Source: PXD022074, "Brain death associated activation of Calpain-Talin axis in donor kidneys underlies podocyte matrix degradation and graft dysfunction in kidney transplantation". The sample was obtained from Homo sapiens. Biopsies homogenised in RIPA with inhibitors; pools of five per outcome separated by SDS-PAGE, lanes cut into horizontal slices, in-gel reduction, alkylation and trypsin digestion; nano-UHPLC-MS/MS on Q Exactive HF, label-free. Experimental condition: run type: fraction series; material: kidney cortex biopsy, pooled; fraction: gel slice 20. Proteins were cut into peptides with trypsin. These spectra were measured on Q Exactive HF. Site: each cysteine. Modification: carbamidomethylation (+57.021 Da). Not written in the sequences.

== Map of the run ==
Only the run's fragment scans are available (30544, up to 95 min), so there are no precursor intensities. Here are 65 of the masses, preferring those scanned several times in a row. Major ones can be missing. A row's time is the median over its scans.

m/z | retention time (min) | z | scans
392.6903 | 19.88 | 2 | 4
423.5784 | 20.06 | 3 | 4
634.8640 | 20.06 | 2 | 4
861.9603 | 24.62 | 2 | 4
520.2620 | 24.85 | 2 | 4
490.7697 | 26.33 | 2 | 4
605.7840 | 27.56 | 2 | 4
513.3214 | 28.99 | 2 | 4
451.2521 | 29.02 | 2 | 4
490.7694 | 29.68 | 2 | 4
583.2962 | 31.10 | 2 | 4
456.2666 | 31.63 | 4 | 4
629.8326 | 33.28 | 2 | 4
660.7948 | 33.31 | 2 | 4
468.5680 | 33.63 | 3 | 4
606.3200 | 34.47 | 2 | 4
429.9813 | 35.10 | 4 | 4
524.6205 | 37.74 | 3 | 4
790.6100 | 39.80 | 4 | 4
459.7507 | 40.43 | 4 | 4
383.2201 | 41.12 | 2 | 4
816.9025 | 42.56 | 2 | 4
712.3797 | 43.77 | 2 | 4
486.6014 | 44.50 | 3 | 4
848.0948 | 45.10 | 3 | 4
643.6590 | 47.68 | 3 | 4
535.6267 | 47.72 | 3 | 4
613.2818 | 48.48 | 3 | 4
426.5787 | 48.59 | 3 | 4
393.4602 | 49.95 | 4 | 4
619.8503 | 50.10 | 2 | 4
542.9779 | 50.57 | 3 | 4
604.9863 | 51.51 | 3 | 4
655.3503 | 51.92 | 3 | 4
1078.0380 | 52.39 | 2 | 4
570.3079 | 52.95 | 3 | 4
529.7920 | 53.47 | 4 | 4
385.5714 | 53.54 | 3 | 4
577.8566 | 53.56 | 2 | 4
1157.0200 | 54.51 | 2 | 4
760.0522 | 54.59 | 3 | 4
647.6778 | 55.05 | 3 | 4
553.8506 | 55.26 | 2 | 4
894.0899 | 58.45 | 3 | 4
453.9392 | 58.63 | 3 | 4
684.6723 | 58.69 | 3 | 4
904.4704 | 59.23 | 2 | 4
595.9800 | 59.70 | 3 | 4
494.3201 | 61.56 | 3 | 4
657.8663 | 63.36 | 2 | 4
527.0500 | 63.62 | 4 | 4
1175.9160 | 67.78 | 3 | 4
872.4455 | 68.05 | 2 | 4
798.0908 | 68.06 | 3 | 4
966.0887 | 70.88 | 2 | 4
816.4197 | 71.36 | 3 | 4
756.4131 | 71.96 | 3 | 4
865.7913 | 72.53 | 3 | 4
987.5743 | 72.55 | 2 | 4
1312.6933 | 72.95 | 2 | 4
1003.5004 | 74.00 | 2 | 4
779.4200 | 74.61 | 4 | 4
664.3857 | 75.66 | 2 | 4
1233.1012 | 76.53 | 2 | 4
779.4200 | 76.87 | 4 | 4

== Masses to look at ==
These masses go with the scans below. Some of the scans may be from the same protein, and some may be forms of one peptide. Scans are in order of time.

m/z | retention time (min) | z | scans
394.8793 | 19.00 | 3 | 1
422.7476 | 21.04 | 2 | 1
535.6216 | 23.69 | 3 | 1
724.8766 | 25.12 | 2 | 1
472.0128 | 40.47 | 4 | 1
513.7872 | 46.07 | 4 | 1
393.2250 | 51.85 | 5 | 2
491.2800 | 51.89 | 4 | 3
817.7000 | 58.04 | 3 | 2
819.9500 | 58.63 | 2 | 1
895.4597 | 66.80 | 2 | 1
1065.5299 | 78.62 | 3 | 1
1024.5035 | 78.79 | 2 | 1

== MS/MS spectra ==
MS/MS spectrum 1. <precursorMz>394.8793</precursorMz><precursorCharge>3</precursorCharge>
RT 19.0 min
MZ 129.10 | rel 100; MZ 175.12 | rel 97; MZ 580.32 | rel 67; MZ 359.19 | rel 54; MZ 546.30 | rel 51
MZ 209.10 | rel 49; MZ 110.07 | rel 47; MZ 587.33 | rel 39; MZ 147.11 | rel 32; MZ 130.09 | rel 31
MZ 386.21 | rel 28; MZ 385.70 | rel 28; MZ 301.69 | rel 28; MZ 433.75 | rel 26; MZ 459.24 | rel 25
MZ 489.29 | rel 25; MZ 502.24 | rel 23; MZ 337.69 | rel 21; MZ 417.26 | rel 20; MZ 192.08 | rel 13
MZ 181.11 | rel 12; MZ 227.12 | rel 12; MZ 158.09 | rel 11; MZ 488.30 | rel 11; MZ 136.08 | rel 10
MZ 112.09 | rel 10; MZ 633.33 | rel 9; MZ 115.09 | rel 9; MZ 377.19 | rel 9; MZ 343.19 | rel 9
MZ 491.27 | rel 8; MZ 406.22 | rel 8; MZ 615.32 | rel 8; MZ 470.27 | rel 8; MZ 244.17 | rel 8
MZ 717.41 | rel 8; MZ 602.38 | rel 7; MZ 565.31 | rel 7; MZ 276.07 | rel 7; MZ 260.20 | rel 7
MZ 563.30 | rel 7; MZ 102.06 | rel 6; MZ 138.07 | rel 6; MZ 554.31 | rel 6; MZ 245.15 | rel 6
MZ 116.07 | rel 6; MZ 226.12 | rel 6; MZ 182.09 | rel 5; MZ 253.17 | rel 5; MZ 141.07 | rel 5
Match: not identified

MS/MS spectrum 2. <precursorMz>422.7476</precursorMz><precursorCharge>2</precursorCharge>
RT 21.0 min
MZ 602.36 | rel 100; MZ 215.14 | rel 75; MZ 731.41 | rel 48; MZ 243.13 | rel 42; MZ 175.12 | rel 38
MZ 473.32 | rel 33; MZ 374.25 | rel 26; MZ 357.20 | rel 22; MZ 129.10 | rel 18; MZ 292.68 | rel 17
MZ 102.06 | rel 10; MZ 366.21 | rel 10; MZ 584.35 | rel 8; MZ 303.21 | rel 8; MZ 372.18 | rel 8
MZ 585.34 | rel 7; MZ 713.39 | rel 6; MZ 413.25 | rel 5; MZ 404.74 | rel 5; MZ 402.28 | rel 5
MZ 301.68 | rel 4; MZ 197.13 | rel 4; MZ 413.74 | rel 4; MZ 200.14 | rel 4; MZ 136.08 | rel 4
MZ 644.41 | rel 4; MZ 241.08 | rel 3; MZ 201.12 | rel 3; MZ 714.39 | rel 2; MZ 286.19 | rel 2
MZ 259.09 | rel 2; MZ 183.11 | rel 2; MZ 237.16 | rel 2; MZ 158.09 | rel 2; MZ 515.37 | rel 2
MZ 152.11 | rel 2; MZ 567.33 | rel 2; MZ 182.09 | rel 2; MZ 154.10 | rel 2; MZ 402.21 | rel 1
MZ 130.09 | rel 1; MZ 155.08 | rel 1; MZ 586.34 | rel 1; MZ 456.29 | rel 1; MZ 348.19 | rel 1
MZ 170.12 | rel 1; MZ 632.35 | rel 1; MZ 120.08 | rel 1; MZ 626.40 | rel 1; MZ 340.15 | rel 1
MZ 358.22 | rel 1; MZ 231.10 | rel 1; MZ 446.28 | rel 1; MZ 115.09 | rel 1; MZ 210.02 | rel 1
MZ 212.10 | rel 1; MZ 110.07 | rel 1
Match: LEEVAKR (0.99)
Interpreted peaks:
MZ 602.36 | rel 100 | ion y5+; MZ 215.14 | rel 75 | ion a2+; MZ 731.41 | rel 48 | ion y6+; MZ 243.13 | rel 42 | ion b2+; MZ 175.12 | rel 38 | ion y1+
MZ 473.32 | rel 33 | ion y4+; MZ 374.25 | rel 26 | ion y3+; MZ 357.20 | rel 22 | ion y6-H2O++; MZ 129.10 | rel 18 | ion ?; MZ 292.68 | rel 17 | ion y5-H2O++
MZ 102.06 | rel 10 | ion immonium E; MZ 366.21 | rel 10 | ion y6++; MZ 584.35 | rel 8 | ion y5-H2O+; MZ 303.21 | rel 8 | ion y2+; MZ 372.18 | rel 8 | ion b3+
MZ 585.34 | rel 7 | ion ?; MZ 713.39 | rel 6 | ion y6-H2O+; MZ 413.25 | rel 5 | ion ?; MZ 404.74 | rel 5 | ion ?; MZ 402.28 | rel 5 | ion ?
MZ 301.68 | rel 4 | ion y5++; MZ 197.13 | rel 4 | ion ?; MZ 413.74 | rel 4 | ion precursor-H2O++; MZ 200.14 | rel 4 | ion AK internal; MZ 136.08 | rel 4 | ion ?
MZ 644.41 | rel 4 | ion ?; MZ 241.08 | rel 3 | ion EE-H2O internal; MZ 201.12 | rel 3 | ion ?; MZ 714.39 | rel 2 | ion ?; MZ 286.19 | rel 2 | ion y2-NH3+
MZ 259.09 | rel 2 | ion EE internal; MZ 183.11 | rel 2 | ion ?; MZ 237.16 | rel 2 | ion y4++; MZ 158.09 | rel 2 | ion y1-NH3+; MZ 515.37 | rel 2 | ion ?
MZ 152.11 | rel 2 | ion ?; MZ 567.33 | rel 2 | ion ?; MZ 182.09 | rel 2 | ion ?; MZ 154.10 | rel 2 | ion ?; MZ 402.21 | rel 1 | ion ?
MZ 130.09 | rel 1 | ion ?; MZ 155.08 | rel 1 | ion ?; MZ 586.34 | rel 1 | ion ?; MZ 456.29 | rel 1 | ion y4-NH3+; MZ 348.19 | rel 1 | ion ?
MZ 170.12 | rel 1 | ion ?; MZ 632.35 | rel 1 | ion ?; MZ 120.08 | rel 1 | ion ?; MZ 626.40 | rel 1 | ion ?; MZ 340.15 | rel 1 | ion ?
MZ 358.22 | rel 1 | ion ?; MZ 231.10 | rel 1 | ion EE-CO internal; MZ 446.28 | rel 1 | ion ?; MZ 115.09 | rel 1 | ion ?; MZ 210.02 | rel 1 | ion ?
MZ 212.10 | rel 1 | ion ?; MZ 110.07 | rel 1 | ion ?

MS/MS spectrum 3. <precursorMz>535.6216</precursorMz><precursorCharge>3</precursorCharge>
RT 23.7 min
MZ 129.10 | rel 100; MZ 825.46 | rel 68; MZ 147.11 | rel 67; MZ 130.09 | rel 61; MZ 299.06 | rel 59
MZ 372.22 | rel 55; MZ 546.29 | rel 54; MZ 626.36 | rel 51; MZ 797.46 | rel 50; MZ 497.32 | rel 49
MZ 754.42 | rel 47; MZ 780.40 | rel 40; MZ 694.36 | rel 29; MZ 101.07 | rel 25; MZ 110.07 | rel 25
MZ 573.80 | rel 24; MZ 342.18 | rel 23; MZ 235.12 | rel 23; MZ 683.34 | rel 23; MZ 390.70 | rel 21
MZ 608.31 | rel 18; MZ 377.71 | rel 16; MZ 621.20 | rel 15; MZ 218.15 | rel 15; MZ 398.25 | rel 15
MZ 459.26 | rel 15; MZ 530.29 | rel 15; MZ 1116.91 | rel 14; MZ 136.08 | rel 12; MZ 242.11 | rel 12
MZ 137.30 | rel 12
Match: RLQVEQAPHSSPGAK (0.99)
Interpreted peaks:
MZ 129.10 | rel 100 | ion y1-H2O+; MZ 825.46 | rel 68 | ion b7+; MZ 147.11 | rel 67 | ion y1+; MZ 130.09 | rel 61 | ion y1-NH3+; MZ 299.06 | rel 59 | ion ?
MZ 372.22 | rel 55 | ion y4+; MZ 546.29 | rel 54 | ion y6+; MZ 626.36 | rel 51 | ion b5+; MZ 797.46 | rel 50 | ion a7+; MZ 497.32 | rel 49 | ion b4+
MZ 754.42 | rel 47 | ion b6+; MZ 780.40 | rel 40 | ion y8+; MZ 694.36 | rel 29 | ion b13++; MZ 101.07 | rel 25 | ion immonium Q; MZ 110.07 | rel 25 | ion immonium H
MZ 573.80 | rel 24 | ion b10++; MZ 342.18 | rel 23 | ion y7++; MZ 235.12 | rel 23 | ion PH internal; MZ 683.34 | rel 23 | ion y7+; MZ 390.70 | rel 21 | ion y8++
MZ 608.31 | rel 18 | ion b11-H2O++; MZ 377.71 | rel 16 | ion b6++; MZ 621.20 | rel 15 | ion ?; MZ 218.15 | rel 15 | ion y2+; MZ 398.25 | rel 15 | ion b3+
MZ 459.26 | rel 15 | ion y5+; MZ 530.29 | rel 15 | ion b9++; MZ 1116.91 | rel 14 | ion ?; MZ 136.08 | rel 12 | ion ?; MZ 242.11 | rel 12 | ion SPG internal
MZ 137.30 | rel 12 | ion ?

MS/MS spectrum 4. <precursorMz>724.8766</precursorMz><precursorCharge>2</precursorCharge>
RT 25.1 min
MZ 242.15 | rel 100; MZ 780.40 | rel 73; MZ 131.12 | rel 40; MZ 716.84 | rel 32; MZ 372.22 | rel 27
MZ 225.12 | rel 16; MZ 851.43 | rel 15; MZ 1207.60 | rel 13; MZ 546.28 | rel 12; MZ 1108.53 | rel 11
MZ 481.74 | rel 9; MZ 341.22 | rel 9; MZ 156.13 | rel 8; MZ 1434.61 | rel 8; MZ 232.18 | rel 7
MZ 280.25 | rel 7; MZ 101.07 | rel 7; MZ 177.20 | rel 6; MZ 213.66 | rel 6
Compared with scan 3, the neutral mass is about 156.10 Da lighter. The peaks in common include that scan's y4+ and y8+. Moved by the same mass: that scan's b4+ to 341.22 (b3+ here).
Match: LQVEQAPHSSPGAK (0.90)
Interpreted peaks:
MZ 242.15 | rel 100 | ion b2+; MZ 780.40 | rel 73 | ion y8+; MZ 131.12 | rel 40 | ion ?; MZ 716.84 | rel 32 | ion ?; MZ 372.22 | rel 27 | ion y4+
MZ 225.12 | rel 16 | ion b2-NH3+; MZ 851.43 | rel 15 | ion y9+; MZ 1207.60 | rel 13 | ion y12+; MZ 546.28 | rel 12 | ion ?; MZ 1108.53 | rel 11 | ion y11+
MZ 481.74 | rel 9 | ion y10-NH3++; MZ 341.22 | rel 9 | ion b3+; MZ 156.13 | rel 8 | ion ?; MZ 1434.61 | rel 8 | ion ?; MZ 232.18 | rel 7 | ion ?
MZ 280.25 | rel 7 | ion ?; MZ 101.07 | rel 7 | ion immonium Q; MZ 177.20 | rel 6 | ion ?; MZ 213.66 | rel 6 | ion ?

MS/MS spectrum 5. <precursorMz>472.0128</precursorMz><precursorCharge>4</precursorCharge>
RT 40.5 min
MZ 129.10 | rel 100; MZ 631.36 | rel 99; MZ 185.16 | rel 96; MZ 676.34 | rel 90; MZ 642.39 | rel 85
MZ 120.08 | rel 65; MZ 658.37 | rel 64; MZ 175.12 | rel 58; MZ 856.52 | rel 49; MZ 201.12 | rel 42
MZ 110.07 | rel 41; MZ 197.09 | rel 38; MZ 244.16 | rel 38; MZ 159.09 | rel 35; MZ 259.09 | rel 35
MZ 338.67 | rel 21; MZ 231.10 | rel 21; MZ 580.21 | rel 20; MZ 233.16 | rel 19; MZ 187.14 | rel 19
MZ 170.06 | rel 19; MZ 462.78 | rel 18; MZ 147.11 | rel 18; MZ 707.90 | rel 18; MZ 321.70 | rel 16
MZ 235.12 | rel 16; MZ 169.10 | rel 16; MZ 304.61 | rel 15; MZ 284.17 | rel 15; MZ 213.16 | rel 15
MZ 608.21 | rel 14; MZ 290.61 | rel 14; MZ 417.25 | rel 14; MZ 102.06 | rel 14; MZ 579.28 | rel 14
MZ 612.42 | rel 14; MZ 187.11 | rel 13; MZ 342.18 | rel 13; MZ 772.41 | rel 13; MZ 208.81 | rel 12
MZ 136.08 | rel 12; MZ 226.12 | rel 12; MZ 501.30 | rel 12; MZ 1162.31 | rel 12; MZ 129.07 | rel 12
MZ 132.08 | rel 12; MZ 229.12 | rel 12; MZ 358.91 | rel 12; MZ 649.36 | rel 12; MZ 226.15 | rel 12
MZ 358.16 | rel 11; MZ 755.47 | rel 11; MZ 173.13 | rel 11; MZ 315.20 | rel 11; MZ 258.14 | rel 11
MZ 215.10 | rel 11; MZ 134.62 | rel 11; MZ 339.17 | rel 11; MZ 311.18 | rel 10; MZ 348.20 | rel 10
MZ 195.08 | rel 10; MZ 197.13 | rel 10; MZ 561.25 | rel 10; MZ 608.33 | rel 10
Match: LVEEVTDDKTLPKLER (0.99)
Interpreted peaks:
MZ 129.10 | rel 100 | ion ?; MZ 631.36 | rel 99 | ion ?; MZ 185.16 | rel 96 | ion a2+; MZ 676.34 | rel 90 | ion ?; MZ 642.39 | rel 85 | ion y5+
MZ 120.08 | rel 65 | ion ?; MZ 658.37 | rel 64 | ion y11++; MZ 175.12 | rel 58 | ion y1+; MZ 856.52 | rel 49 | ion y7+; MZ 201.12 | rel 42 | ion ?
MZ 110.07 | rel 41 | ion ?; MZ 197.09 | rel 38 | ion ?; MZ 244.16 | rel 38 | ion ?; MZ 159.09 | rel 35 | ion ?; MZ 259.09 | rel 35 | ion ?
MZ 338.67 | rel 21 | ion ?; MZ 231.10 | rel 21 | ion ?; MZ 580.21 | rel 20 | ion ?; MZ 233.16 | rel 19 | ion ?; MZ 187.14 | rel 19 | ion ?
MZ 170.06 | rel 19 | ion ?; MZ 462.78 | rel 18 | ion ?; MZ 147.11 | rel 18 | ion ?; MZ 707.90 | rel 18 | ion y12++; MZ 321.70 | rel 16 | ion y5++
MZ 235.12 | rel 16 | ion ?; MZ 169.10 | rel 16 | ion ?; MZ 304.61 | rel 15 | ion ?; MZ 284.17 | rel 15 | ion ?; MZ 213.16 | rel 15 | ion b2+
MZ 608.21 | rel 14 | ion ?; MZ 290.61 | rel 14 | ion ?; MZ 417.25 | rel 14 | ion y3+; MZ 102.06 | rel 14 | ion immonium E; MZ 579.28 | rel 14 | ion ?
MZ 612.42 | rel 14 | ion ?; MZ 187.11 | rel 13 | ion ?; MZ 342.18 | rel 13 | ion ?; MZ 772.41 | rel 13 | ion y13++; MZ 208.81 | rel 12 | ion ?
MZ 136.08 | rel 12 | ion ?; MZ 226.12 | rel 12 | ion ?; MZ 501.30 | rel 12 | ion ?; MZ 1162.31 | rel 12 | ion ?; MZ 129.07 | rel 12 | ion ?
MZ 132.08 | rel 12 | ion ?; MZ 229.12 | rel 12 | ion ?; MZ 358.91 | rel 12 | ion ?; MZ 649.36 | rel 12 | ion y11-H2O++; MZ 226.15 | rel 12 | ion ?
MZ 358.16 | rel 11 | ion VEE internal; MZ 755.47 | rel 11 | ion y6+; MZ 173.13 | rel 11 | ion ?; MZ 315.20 | rel 11 | ion ?; MZ 258.14 | rel 11 | ion ?
MZ 215.10 | rel 11 | ion ?; MZ 134.62 | rel 11 | ion ?; MZ 339.17 | rel 11 | ion ?; MZ 311.18 | rel 10 | ion ?; MZ 348.20 | rel 10 | ion ?
MZ 195.08 | rel 10 | ion ?; MZ 197.13 | rel 10 | ion ?; MZ 561.25 | rel 10 | ion ?; MZ 608.33 | rel 10 | ion ?

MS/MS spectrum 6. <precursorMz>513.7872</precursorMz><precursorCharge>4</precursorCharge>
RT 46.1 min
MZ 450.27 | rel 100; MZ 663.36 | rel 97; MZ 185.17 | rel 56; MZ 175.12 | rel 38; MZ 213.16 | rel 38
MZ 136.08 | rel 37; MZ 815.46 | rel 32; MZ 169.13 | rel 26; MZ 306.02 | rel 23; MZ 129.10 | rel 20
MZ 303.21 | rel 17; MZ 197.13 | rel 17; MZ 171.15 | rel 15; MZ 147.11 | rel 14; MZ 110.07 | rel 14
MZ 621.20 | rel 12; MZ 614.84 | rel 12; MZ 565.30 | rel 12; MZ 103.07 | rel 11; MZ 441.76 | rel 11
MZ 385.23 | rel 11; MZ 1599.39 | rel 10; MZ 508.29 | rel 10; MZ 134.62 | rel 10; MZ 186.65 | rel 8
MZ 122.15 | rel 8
Match: VVGMVGALPVDDPTLREKR (0.90)
Interpreted peaks:
MZ 450.27 | rel 100 | ion y7++; MZ 663.36 | rel 97 | ion y11++; MZ 185.17 | rel 56 | ion ?; MZ 175.12 | rel 38 | ion y1+; MZ 213.16 | rel 38 | ion ?
MZ 136.08 | rel 37 | ion ?; MZ 815.46 | rel 32 | ion ?; MZ 169.13 | rel 26 | ion PV-CO internal; MZ 306.02 | rel 23 | ion ?; MZ 129.10 | rel 20 | ion ?
MZ 303.21 | rel 17 | ion y2+; MZ 197.13 | rel 17 | ion PV internal; MZ 171.15 | rel 15 | ion a2+; MZ 147.11 | rel 14 | ion ?; MZ 110.07 | rel 14 | ion ?
MZ 621.20 | rel 12 | ion ?; MZ 614.84 | rel 12 | ion y10++; MZ 565.30 | rel 12 | ion y9++; MZ 103.07 | rel 11 | ion ?; MZ 441.76 | rel 11 | ion ?
MZ 385.23 | rel 11 | ion ?; MZ 1599.39 | rel 10 | ion ?; MZ 508.29 | rel 10 | ion ?; MZ 134.62 | rel 10 | ion ?; MZ 186.65 | rel 8 | ion ?
MZ 122.15 | rel 8 | ion ?

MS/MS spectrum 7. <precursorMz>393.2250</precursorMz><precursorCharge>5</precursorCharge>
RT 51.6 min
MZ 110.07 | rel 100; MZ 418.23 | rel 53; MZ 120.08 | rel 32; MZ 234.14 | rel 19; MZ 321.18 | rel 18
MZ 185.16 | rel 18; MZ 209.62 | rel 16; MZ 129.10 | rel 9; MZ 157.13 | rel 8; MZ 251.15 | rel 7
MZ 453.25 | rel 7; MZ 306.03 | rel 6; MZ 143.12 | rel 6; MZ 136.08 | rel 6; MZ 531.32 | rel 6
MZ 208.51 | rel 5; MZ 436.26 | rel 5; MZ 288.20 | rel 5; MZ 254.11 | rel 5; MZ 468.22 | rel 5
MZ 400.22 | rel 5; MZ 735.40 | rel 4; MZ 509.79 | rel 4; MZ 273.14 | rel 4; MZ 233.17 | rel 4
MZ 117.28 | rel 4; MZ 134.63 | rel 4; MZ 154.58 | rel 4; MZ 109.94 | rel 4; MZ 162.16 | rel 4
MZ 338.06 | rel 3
Match: LVALHTVHFIYHLPSSK (0.90)
Interpreted peaks:
MZ 110.07 | rel 100 | ion immonium H; MZ 418.23 | rel 53 | ion y4+; MZ 120.08 | rel 32 | ion immonium F; MZ 234.14 | rel 19 | ion y2+; MZ 321.18 | rel 18 | ion y3+
MZ 185.16 | rel 18 | ion a2+; MZ 209.62 | rel 16 | ion y4++; MZ 129.10 | rel 9 | ion y1-H2O+; MZ 157.13 | rel 8 | ion ?; MZ 251.15 | rel 7 | ion LH internal
MZ 453.25 | rel 7 | ion ?; MZ 306.03 | rel 6 | ion ?; MZ 143.12 | rel 6 | ion ?; MZ 136.08 | rel 6 | ion immonium Y; MZ 531.32 | rel 6 | ion y5+
MZ 208.51 | rel 5 | ion ?; MZ 436.26 | rel 5 | ion b8++; MZ 288.20 | rel 5 | ion ?; MZ 254.11 | rel 5 | ion ?; MZ 468.22 | rel 5 | ion ?
MZ 400.22 | rel 5 | ion y4-H2O+; MZ 735.40 | rel 4 | ion ?; MZ 509.79 | rel 4 | ion ?; MZ 273.14 | rel 4 | ion ?; MZ 233.17 | rel 4 | ion ?
MZ 117.28 | rel 4 | ion ?; MZ 134.63 | rel 4 | ion ?; MZ 154.58 | rel 4 | ion ?; MZ 109.94 | rel 4 | ion ?; MZ 162.16 | rel 4 | ion ?
MZ 338.06 | rel 3 | ion ?

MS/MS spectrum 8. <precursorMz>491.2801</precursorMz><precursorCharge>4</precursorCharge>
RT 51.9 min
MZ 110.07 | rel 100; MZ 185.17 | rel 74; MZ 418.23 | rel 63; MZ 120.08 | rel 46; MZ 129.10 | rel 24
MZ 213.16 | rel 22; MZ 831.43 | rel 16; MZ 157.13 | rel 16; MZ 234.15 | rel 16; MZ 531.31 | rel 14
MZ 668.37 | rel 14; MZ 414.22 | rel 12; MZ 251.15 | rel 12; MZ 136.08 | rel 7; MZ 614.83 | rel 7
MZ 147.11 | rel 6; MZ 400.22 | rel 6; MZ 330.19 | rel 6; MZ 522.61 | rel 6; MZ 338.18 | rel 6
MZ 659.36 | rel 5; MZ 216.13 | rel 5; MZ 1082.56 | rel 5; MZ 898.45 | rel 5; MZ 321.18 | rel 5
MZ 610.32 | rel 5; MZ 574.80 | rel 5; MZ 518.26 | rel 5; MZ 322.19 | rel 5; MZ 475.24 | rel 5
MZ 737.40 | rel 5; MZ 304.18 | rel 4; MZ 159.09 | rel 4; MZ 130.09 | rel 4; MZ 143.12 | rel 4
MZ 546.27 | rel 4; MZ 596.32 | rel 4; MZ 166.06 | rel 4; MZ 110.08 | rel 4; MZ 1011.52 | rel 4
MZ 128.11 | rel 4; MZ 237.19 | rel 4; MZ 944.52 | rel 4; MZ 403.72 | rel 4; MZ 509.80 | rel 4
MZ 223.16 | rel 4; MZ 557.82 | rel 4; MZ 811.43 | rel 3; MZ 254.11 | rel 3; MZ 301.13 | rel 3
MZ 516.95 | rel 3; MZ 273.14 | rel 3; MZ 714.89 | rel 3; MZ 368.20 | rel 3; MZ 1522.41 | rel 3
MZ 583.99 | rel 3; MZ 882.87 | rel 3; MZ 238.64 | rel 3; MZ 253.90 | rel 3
The same neutral mass as scan 7, in a different charge state and at about the same time. Shared peaks include scan 7's y2+, y3+, y4+ and y5+.
Match: LVALHTVHFIYHLPSSK (0.99)
Interpreted peaks:
MZ 110.07 | rel 100 | ion immonium H; MZ 185.17 | rel 74 | ion a2+; MZ 418.23 | rel 63 | ion y4+; MZ 120.08 | rel 46 | ion immonium F; MZ 129.10 | rel 24 | ion y1-H2O+
MZ 213.16 | rel 22 | ion b2+; MZ 831.43 | rel 16 | ion y7+; MZ 157.13 | rel 16 | ion ?; MZ 234.15 | rel 16 | ion y2+; MZ 531.31 | rel 14 | ion y5+
MZ 668.37 | rel 14 | ion y6+; MZ 414.22 | rel 12 | ion IYH internal; MZ 251.15 | rel 12 | ion LH internal; MZ 136.08 | rel 7 | ion immonium Y; MZ 614.83 | rel 7 | ion y10++
MZ 147.11 | rel 6 | ion y1+; MZ 400.22 | rel 6 | ion y4-H2O+; MZ 330.19 | rel 6 | ion ?; MZ 522.61 | rel 6 | ion y13+++; MZ 338.18 | rel 6 | ion HTV internal
MZ 659.36 | rel 5 | ion ?; MZ 216.13 | rel 5 | ion y2-H2O+; MZ 1082.56 | rel 5 | ion ?; MZ 898.45 | rel 5 | ion ?; MZ 321.18 | rel 5 | ion y3+
MZ 610.32 | rel 5 | ion ?; MZ 574.80 | rel 5 | ion ?; MZ 518.26 | rel 5 | ion ?; MZ 322.19 | rel 5 | ion ALH internal; MZ 475.24 | rel 5 | ion HTVH internal
MZ 737.40 | rel 5 | ion ?; MZ 304.18 | rel 4 | ion ?; MZ 159.09 | rel 4 | ion ?; MZ 130.09 | rel 4 | ion y1-NH3+; MZ 143.12 | rel 4 | ion ?
MZ 546.27 | rel 4 | ion ?; MZ 596.32 | rel 4 | ion ?; MZ 166.06 | rel 4 | ion ?; MZ 110.08 | rel 4 | ion ?; MZ 1011.52 | rel 4 | ion ?
MZ 128.11 | rel 4 | ion ?; MZ 237.19 | rel 4 | ion ?; MZ 944.52 | rel 4 | ion y8+; MZ 403.72 | rel 4 | ion ?; MZ 509.80 | rel 4 | ion b9++
MZ 223.16 | rel 4 | ion LH-CO internal; MZ 557.82 | rel 4 | ion ?; MZ 811.43 | rel 3 | ion ?; MZ 254.11 | rel 3 | ion ?; MZ 301.13 | rel 3 | ion ?
MZ 516.95 | rel 3 | ion ?; MZ 273.14 | rel 3 | ion ?; MZ 714.89 | rel 3 | ion y12++; MZ 368.20 | rel 3 | ion ?; MZ 1522.41 | rel 3 | ion ?
MZ 583.99 | rel 3 | ion y15+++; MZ 882.87 | rel 3 | ion ?; MZ 238.64 | rel 3 | ion ?; MZ 253.90 | rel 3 | ion ?

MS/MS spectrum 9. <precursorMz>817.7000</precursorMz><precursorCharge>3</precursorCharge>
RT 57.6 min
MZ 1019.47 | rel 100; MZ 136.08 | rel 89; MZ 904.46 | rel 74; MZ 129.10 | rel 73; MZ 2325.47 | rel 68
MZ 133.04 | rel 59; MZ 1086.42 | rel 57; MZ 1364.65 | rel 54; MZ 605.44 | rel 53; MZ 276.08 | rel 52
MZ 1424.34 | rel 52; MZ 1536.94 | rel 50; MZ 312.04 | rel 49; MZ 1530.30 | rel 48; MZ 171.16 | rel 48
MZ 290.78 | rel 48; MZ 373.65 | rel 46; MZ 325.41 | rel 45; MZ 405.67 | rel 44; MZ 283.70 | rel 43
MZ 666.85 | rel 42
Match: KPWTEYVDMTLCTDM[Oxidation]SDITK selected as M+1 (0.45) or KPWTEYVDM[Oxidation]TLCTDMSDITK selected as M+1 (0.15)
The fragments leave the site open.
Interpreted peaks under the best match:
MZ 1019.47 | rel 100 | ion b8+; MZ 136.08 | rel 89 | ion immonium Y; MZ 904.46 | rel 74 | ion b7+; MZ 129.10 | rel 73 | ion y1-H2O+; MZ 2325.47 | rel 68 | ion ?
MZ 133.04 | rel 59 | ion immonium C(cam); MZ 1086.42 | rel 57 | ion ?; MZ 1364.65 | rel 54 | ion b11+; MZ 605.44 | rel 53 | ion ?; MZ 276.08 | rel 52 | ion ?
MZ 1424.34 | rel 52 | ion ?; MZ 1536.94 | rel 50 | ion ?; MZ 312.04 | rel 49 | ion ?; MZ 1530.30 | rel 48 | ion ?; MZ 171.16 | rel 48 | ion ?
MZ 290.78 | rel 48 | ion ?; MZ 373.65 | rel 46 | ion ?; MZ 325.41 | rel 45 | ion ?; MZ 405.67 | rel 44 | ion ?; MZ 283.70 | rel 43 | ion ?
MZ 666.85 | rel 42 | ion ?

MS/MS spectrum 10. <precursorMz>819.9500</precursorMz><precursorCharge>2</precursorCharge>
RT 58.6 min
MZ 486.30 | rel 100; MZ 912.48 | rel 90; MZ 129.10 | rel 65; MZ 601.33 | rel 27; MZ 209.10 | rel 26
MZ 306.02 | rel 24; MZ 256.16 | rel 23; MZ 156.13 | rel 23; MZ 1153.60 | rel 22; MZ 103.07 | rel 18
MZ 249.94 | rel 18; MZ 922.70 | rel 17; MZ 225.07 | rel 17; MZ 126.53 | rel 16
Match: VVGMVGALPVDDPTLR (0.90)
Interpreted peaks:
MZ 486.30 | rel 100 | ion y4+; MZ 912.48 | rel 90 | ion y8+; MZ 129.10 | rel 65 | ion ?; MZ 601.33 | rel 27 | ion y5+; MZ 209.10 | rel 26 | ion ?
MZ 306.02 | rel 24 | ion ?; MZ 256.16 | rel 23 | ion ?; MZ 156.13 | rel 23 | ion ?; MZ 1153.60 | rel 22 | ion b12+; MZ 103.07 | rel 18 | ion ?
MZ 249.94 | rel 18 | ion ?; MZ 922.70 | rel 17 | ion ?; MZ 225.07 | rel 17 | ion ?; MZ 126.53 | rel 16 | ion ?

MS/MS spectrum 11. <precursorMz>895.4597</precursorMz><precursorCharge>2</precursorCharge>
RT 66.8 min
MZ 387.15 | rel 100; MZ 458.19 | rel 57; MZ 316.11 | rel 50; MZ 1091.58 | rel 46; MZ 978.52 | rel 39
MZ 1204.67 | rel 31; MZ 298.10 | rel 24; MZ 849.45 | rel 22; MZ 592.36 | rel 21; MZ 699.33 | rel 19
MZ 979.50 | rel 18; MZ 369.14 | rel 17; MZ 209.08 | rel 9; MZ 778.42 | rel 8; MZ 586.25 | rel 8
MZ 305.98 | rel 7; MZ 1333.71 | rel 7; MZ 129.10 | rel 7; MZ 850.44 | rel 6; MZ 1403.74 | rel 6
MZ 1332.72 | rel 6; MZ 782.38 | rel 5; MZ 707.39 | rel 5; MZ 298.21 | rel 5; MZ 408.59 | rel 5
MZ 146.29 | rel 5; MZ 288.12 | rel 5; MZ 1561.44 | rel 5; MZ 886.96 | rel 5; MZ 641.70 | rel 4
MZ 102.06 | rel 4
Match: [Acetyl]-GSEAAQLLEAADFAARK (0.99)
Interpreted peaks:
MZ 387.15 | rel 100 | ion b4+; MZ 458.19 | rel 57 | ion b5+; MZ 316.11 | rel 50 | ion b3+; MZ 1091.58 | rel 46 | ion y10+; MZ 978.52 | rel 39 | ion y9+
MZ 1204.67 | rel 31 | ion y11+; MZ 298.10 | rel 24 | ion b3-H2O+; MZ 849.45 | rel 22 | ion y8+; MZ 592.36 | rel 21 | ion y5+; MZ 699.33 | rel 19 | ion b7+
MZ 979.50 | rel 18 | ion ?; MZ 369.14 | rel 17 | ion b4-H2O+; MZ 209.08 | rel 9 | ion ?; MZ 778.42 | rel 8 | ion y7+; MZ 586.25 | rel 8 | ion b6+
MZ 305.98 | rel 7 | ion ?; MZ 1333.71 | rel 7 | ion y12+ 13C; MZ 129.10 | rel 7 | ion y1-H2O+; MZ 850.44 | rel 6 | ion ?; MZ 1403.74 | rel 6 | ion y13+
MZ 1332.72 | rel 6 | ion y12+; MZ 782.38 | rel 5 | ion ?; MZ 707.39 | rel 5 | ion y6+; MZ 298.21 | rel 5 | ion ?; MZ 408.59 | rel 5 | ion ?
MZ 146.29 | rel 5 | ion ?; MZ 288.12 | rel 5 | ion a3+; MZ 1561.44 | rel 5 | ion ?; MZ 886.96 | rel 5 | ion precursor-NH3++; MZ 641.70 | rel 4 | ion ?
MZ 102.06 | rel 4 | ion immonium E

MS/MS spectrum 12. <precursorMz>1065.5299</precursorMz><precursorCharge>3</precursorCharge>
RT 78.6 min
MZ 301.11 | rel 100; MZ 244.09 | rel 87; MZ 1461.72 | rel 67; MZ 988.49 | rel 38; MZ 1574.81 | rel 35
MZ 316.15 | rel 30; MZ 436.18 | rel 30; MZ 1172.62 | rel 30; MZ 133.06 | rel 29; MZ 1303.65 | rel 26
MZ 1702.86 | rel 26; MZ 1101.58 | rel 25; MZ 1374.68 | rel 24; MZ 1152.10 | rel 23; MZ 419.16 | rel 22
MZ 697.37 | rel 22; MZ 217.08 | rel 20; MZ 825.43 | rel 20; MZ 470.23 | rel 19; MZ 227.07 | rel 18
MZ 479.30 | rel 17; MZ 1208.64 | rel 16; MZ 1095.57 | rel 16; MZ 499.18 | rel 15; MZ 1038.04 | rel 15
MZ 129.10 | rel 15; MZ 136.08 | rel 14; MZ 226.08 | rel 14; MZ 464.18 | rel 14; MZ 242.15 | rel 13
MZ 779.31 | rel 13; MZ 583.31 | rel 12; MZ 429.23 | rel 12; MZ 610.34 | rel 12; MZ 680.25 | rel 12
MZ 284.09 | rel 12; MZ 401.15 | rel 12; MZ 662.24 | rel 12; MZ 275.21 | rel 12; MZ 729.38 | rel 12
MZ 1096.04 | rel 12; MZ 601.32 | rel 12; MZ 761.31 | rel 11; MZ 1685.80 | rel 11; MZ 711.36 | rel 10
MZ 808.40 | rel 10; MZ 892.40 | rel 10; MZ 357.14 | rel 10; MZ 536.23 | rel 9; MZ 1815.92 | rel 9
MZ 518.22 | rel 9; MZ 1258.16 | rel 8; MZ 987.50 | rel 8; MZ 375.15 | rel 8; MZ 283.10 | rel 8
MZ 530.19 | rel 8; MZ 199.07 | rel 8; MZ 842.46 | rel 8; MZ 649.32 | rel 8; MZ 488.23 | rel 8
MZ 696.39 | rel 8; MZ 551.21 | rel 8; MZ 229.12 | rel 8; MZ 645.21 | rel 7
Match: DQGYSEVILDTGTIQLSAMALYQSMGFKK (0.99)
Interpreted peaks:
MZ 301.11 | rel 100 | ion b3+; MZ 244.09 | rel 87 | ion b2+; MZ 1461.72 | rel 67 | ion y13+; MZ 988.49 | rel 38 | ion y8+; MZ 1574.81 | rel 35 | ion y14+
MZ 316.15 | rel 30 | ion SEV internal; MZ 436.18 | rel 30 | ion a4+; MZ 1172.62 | rel 30 | ion y10+; MZ 133.06 | rel 29 | ion ?; MZ 1303.65 | rel 26 | ion y11+
MZ 1702.86 | rel 26 | ion y15+; MZ 1101.58 | rel 25 | ion y9+; MZ 1374.68 | rel 24 | ion y12+; MZ 1152.10 | rel 23 | ion y21++; MZ 419.16 | rel 22 | ion ?
MZ 697.37 | rel 22 | ion y6+; MZ 217.08 | rel 20 | ion SE internal; MZ 825.43 | rel 20 | ion y7+; MZ 470.23 | rel 19 | ion ?; MZ 227.07 | rel 18 | ion b2-NH3+
MZ 479.30 | rel 17 | ion y4+; MZ 1208.64 | rel 16 | ion y22++; MZ 1095.57 | rel 16 | ion y20++; MZ 499.18 | rel 15 | ion ?; MZ 1038.04 | rel 15 | ion y19++
MZ 129.10 | rel 15 | ion y1-H2O+; MZ 136.08 | rel 14 | ion immonium Y; MZ 226.08 | rel 14 | ion b2-H2O+; MZ 464.18 | rel 14 | ion b4+; MZ 242.15 | rel 13 | ion IQ internal
MZ 779.31 | rel 13 | ion b7+; MZ 583.31 | rel 12 | ion ?; MZ 429.23 | rel 12 | ion SEVI internal; MZ 610.34 | rel 12 | ion y5+; MZ 680.25 | rel 12 | ion b6+
MZ 284.09 | rel 12 | ion b3-NH3+; MZ 401.15 | rel 12 | ion ?; MZ 662.24 | rel 12 | ion b6-H2O+; MZ 275.21 | rel 12 | ion y2+; MZ 729.38 | rel 12 | ion ?
MZ 1096.04 | rel 12 | ion ?; MZ 601.32 | rel 12 | ion ?; MZ 761.31 | rel 11 | ion b7-H2O+; MZ 1685.80 | rel 11 | ion ?; MZ 711.36 | rel 10 | ion ?
MZ 808.40 | rel 10 | ion y7-NH3+; MZ 892.40 | rel 10 | ion b8+; MZ 357.14 | rel 10 | ion ?; MZ 536.23 | rel 9 | ion ?; MZ 1815.92 | rel 9 | ion ?
MZ 518.22 | rel 9 | ion ?; MZ 1258.16 | rel 8 | ion y23++; MZ 987.50 | rel 8 | ion y18++; MZ 375.15 | rel 8 | ion DTGT internal; MZ 283.10 | rel 8 | ion b3-H2O+
MZ 530.19 | rel 8 | ion ?; MZ 199.07 | rel 8 | ion SE-H2O internal; MZ 842.46 | rel 8 | ion ?; MZ 649.32 | rel 8 | ion ?; MZ 488.23 | rel 8 | ion ?
MZ 696.39 | rel 8 | ion ?; MZ 551.21 | rel 8 | ion b5+; MZ 229.12 | rel 8 | ion EV internal; MZ 645.21 | rel 7 | ion ?

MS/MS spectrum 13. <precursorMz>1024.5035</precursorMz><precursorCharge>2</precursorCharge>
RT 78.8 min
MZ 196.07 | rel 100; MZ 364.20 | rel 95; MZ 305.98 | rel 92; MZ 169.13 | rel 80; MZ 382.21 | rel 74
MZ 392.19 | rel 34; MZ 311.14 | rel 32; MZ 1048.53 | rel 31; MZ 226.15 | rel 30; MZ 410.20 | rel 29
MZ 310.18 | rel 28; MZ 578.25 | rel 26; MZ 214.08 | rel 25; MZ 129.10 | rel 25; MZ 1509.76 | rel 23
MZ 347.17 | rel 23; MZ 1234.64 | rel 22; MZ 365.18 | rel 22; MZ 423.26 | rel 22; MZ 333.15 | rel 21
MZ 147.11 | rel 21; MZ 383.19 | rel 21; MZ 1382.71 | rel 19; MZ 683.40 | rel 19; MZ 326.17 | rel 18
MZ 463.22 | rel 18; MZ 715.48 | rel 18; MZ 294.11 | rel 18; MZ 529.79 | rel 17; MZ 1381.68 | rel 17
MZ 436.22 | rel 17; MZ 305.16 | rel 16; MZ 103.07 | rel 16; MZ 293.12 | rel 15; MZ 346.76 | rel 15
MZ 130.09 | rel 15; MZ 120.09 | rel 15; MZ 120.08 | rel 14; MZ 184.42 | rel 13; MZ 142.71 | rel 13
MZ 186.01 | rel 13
Match: [Acetyl]-NGPVEGAFSVYSDFLLYK (0.70)
Interpreted peaks:
MZ 196.07 | rel 100 | ion b2-H2O+; MZ 364.20 | rel 95 | ion ?; MZ 305.98 | rel 92 | ion ?; MZ 169.13 | rel 80 | ion ?; MZ 382.21 | rel 74 | ion a4+
MZ 392.19 | rel 34 | ion b4-H2O+; MZ 311.14 | rel 32 | ion b3+; MZ 1048.53 | rel 31 | ion y8+; MZ 226.15 | rel 30 | ion ?; MZ 410.20 | rel 29 | ion b4+
MZ 310.18 | rel 28 | ion y2+; MZ 578.25 | rel 26 | ion b6-H2O+; MZ 214.08 | rel 25 | ion b2+; MZ 129.10 | rel 25 | ion y1-H2O+; MZ 1509.76 | rel 23 | ion y13+
MZ 347.17 | rel 23 | ion ?; MZ 1234.64 | rel 22 | ion y10+; MZ 365.18 | rel 22 | ion ?; MZ 423.26 | rel 22 | ion y3+; MZ 333.15 | rel 21 | ion ?
MZ 147.11 | rel 21 | ion y1+; MZ 383.19 | rel 21 | ion GPVE internal; MZ 1382.71 | rel 19 | ion ?; MZ 683.40 | rel 19 | ion y5+; MZ 326.17 | rel 18 | ion PVE internal
MZ 463.22 | rel 18 | ion ?; MZ 715.48 | rel 18 | ion ?; MZ 294.11 | rel 18 | ion b3-NH3+; MZ 529.79 | rel 17 | ion ?; MZ 1381.68 | rel 17 | ion y11+
MZ 436.22 | rel 17 | ion ?; MZ 305.16 | rel 16 | ion ?; MZ 103.07 | rel 16 | ion ?; MZ 293.12 | rel 15 | ion b3-H2O+; MZ 346.76 | rel 15 | ion ?
MZ 130.09 | rel 15 | ion y1-NH3+; MZ 120.09 | rel 15 | ion ?; MZ 120.08 | rel 14 | ion immonium F; MZ 184.42 | rel 13 | ion ?; MZ 142.71 | rel 13 | ion ?
MZ 186.01 | rel 13 | ion ?

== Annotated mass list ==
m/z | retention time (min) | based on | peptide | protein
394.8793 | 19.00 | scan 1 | unlabelled | -
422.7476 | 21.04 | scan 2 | LEEVAKR | CYB5B
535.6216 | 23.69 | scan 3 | RLQVEQAPHSSPGAK | HDDC3
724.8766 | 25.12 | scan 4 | LQVEQAPHSSPGAK | HDDC3
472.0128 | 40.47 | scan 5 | LVEEVTDDKTLPKLER | HDDC3
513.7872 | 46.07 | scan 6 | VVGMVGALPVDDPTLREKR | NAT8
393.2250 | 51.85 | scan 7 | LVALHTVHFIYHLPSSK | NAT8
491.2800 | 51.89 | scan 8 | LVALHTVHFIYHLPSSK | NAT8
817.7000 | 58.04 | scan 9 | KPWTEYVDMTLCTDM[Oxidation]SDITK selected as M+1 (only a guess) | NAT8, if the peptide is right
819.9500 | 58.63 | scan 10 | VVGMVGALPVDDPTLR | NAT8
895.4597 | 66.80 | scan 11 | [Acetyl]-GSEAAQLLEAADFAARK | HDDC3
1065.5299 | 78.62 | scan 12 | DQGYSEVILDTGTIQLSAMALYQSMGFKK | NAT8
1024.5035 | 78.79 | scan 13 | [Acetyl]-NGPVEGAFSVYSDFLLYK (uncertain) | CTSB, if the peptide is right

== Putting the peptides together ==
- Scans 3, 4, 5 and 11: 4 peptides of Guanosine-3',5'-bis(diphosphate) 3'-pyrophosphohydrolase MESH1 (HDDC3, Q8N4P3). These scans cover residues 2-18, 85-100 and 102-116 of its 179 residues.
- Scans 6, 7, 8, 10 and 12: 4 peptides of N-acetyltransferase 8 (NAT8, Q9UHE5). These scans cover residues 118-136, 167-195 and 207-223 of its 227 residues. Scan 9 may belong here too.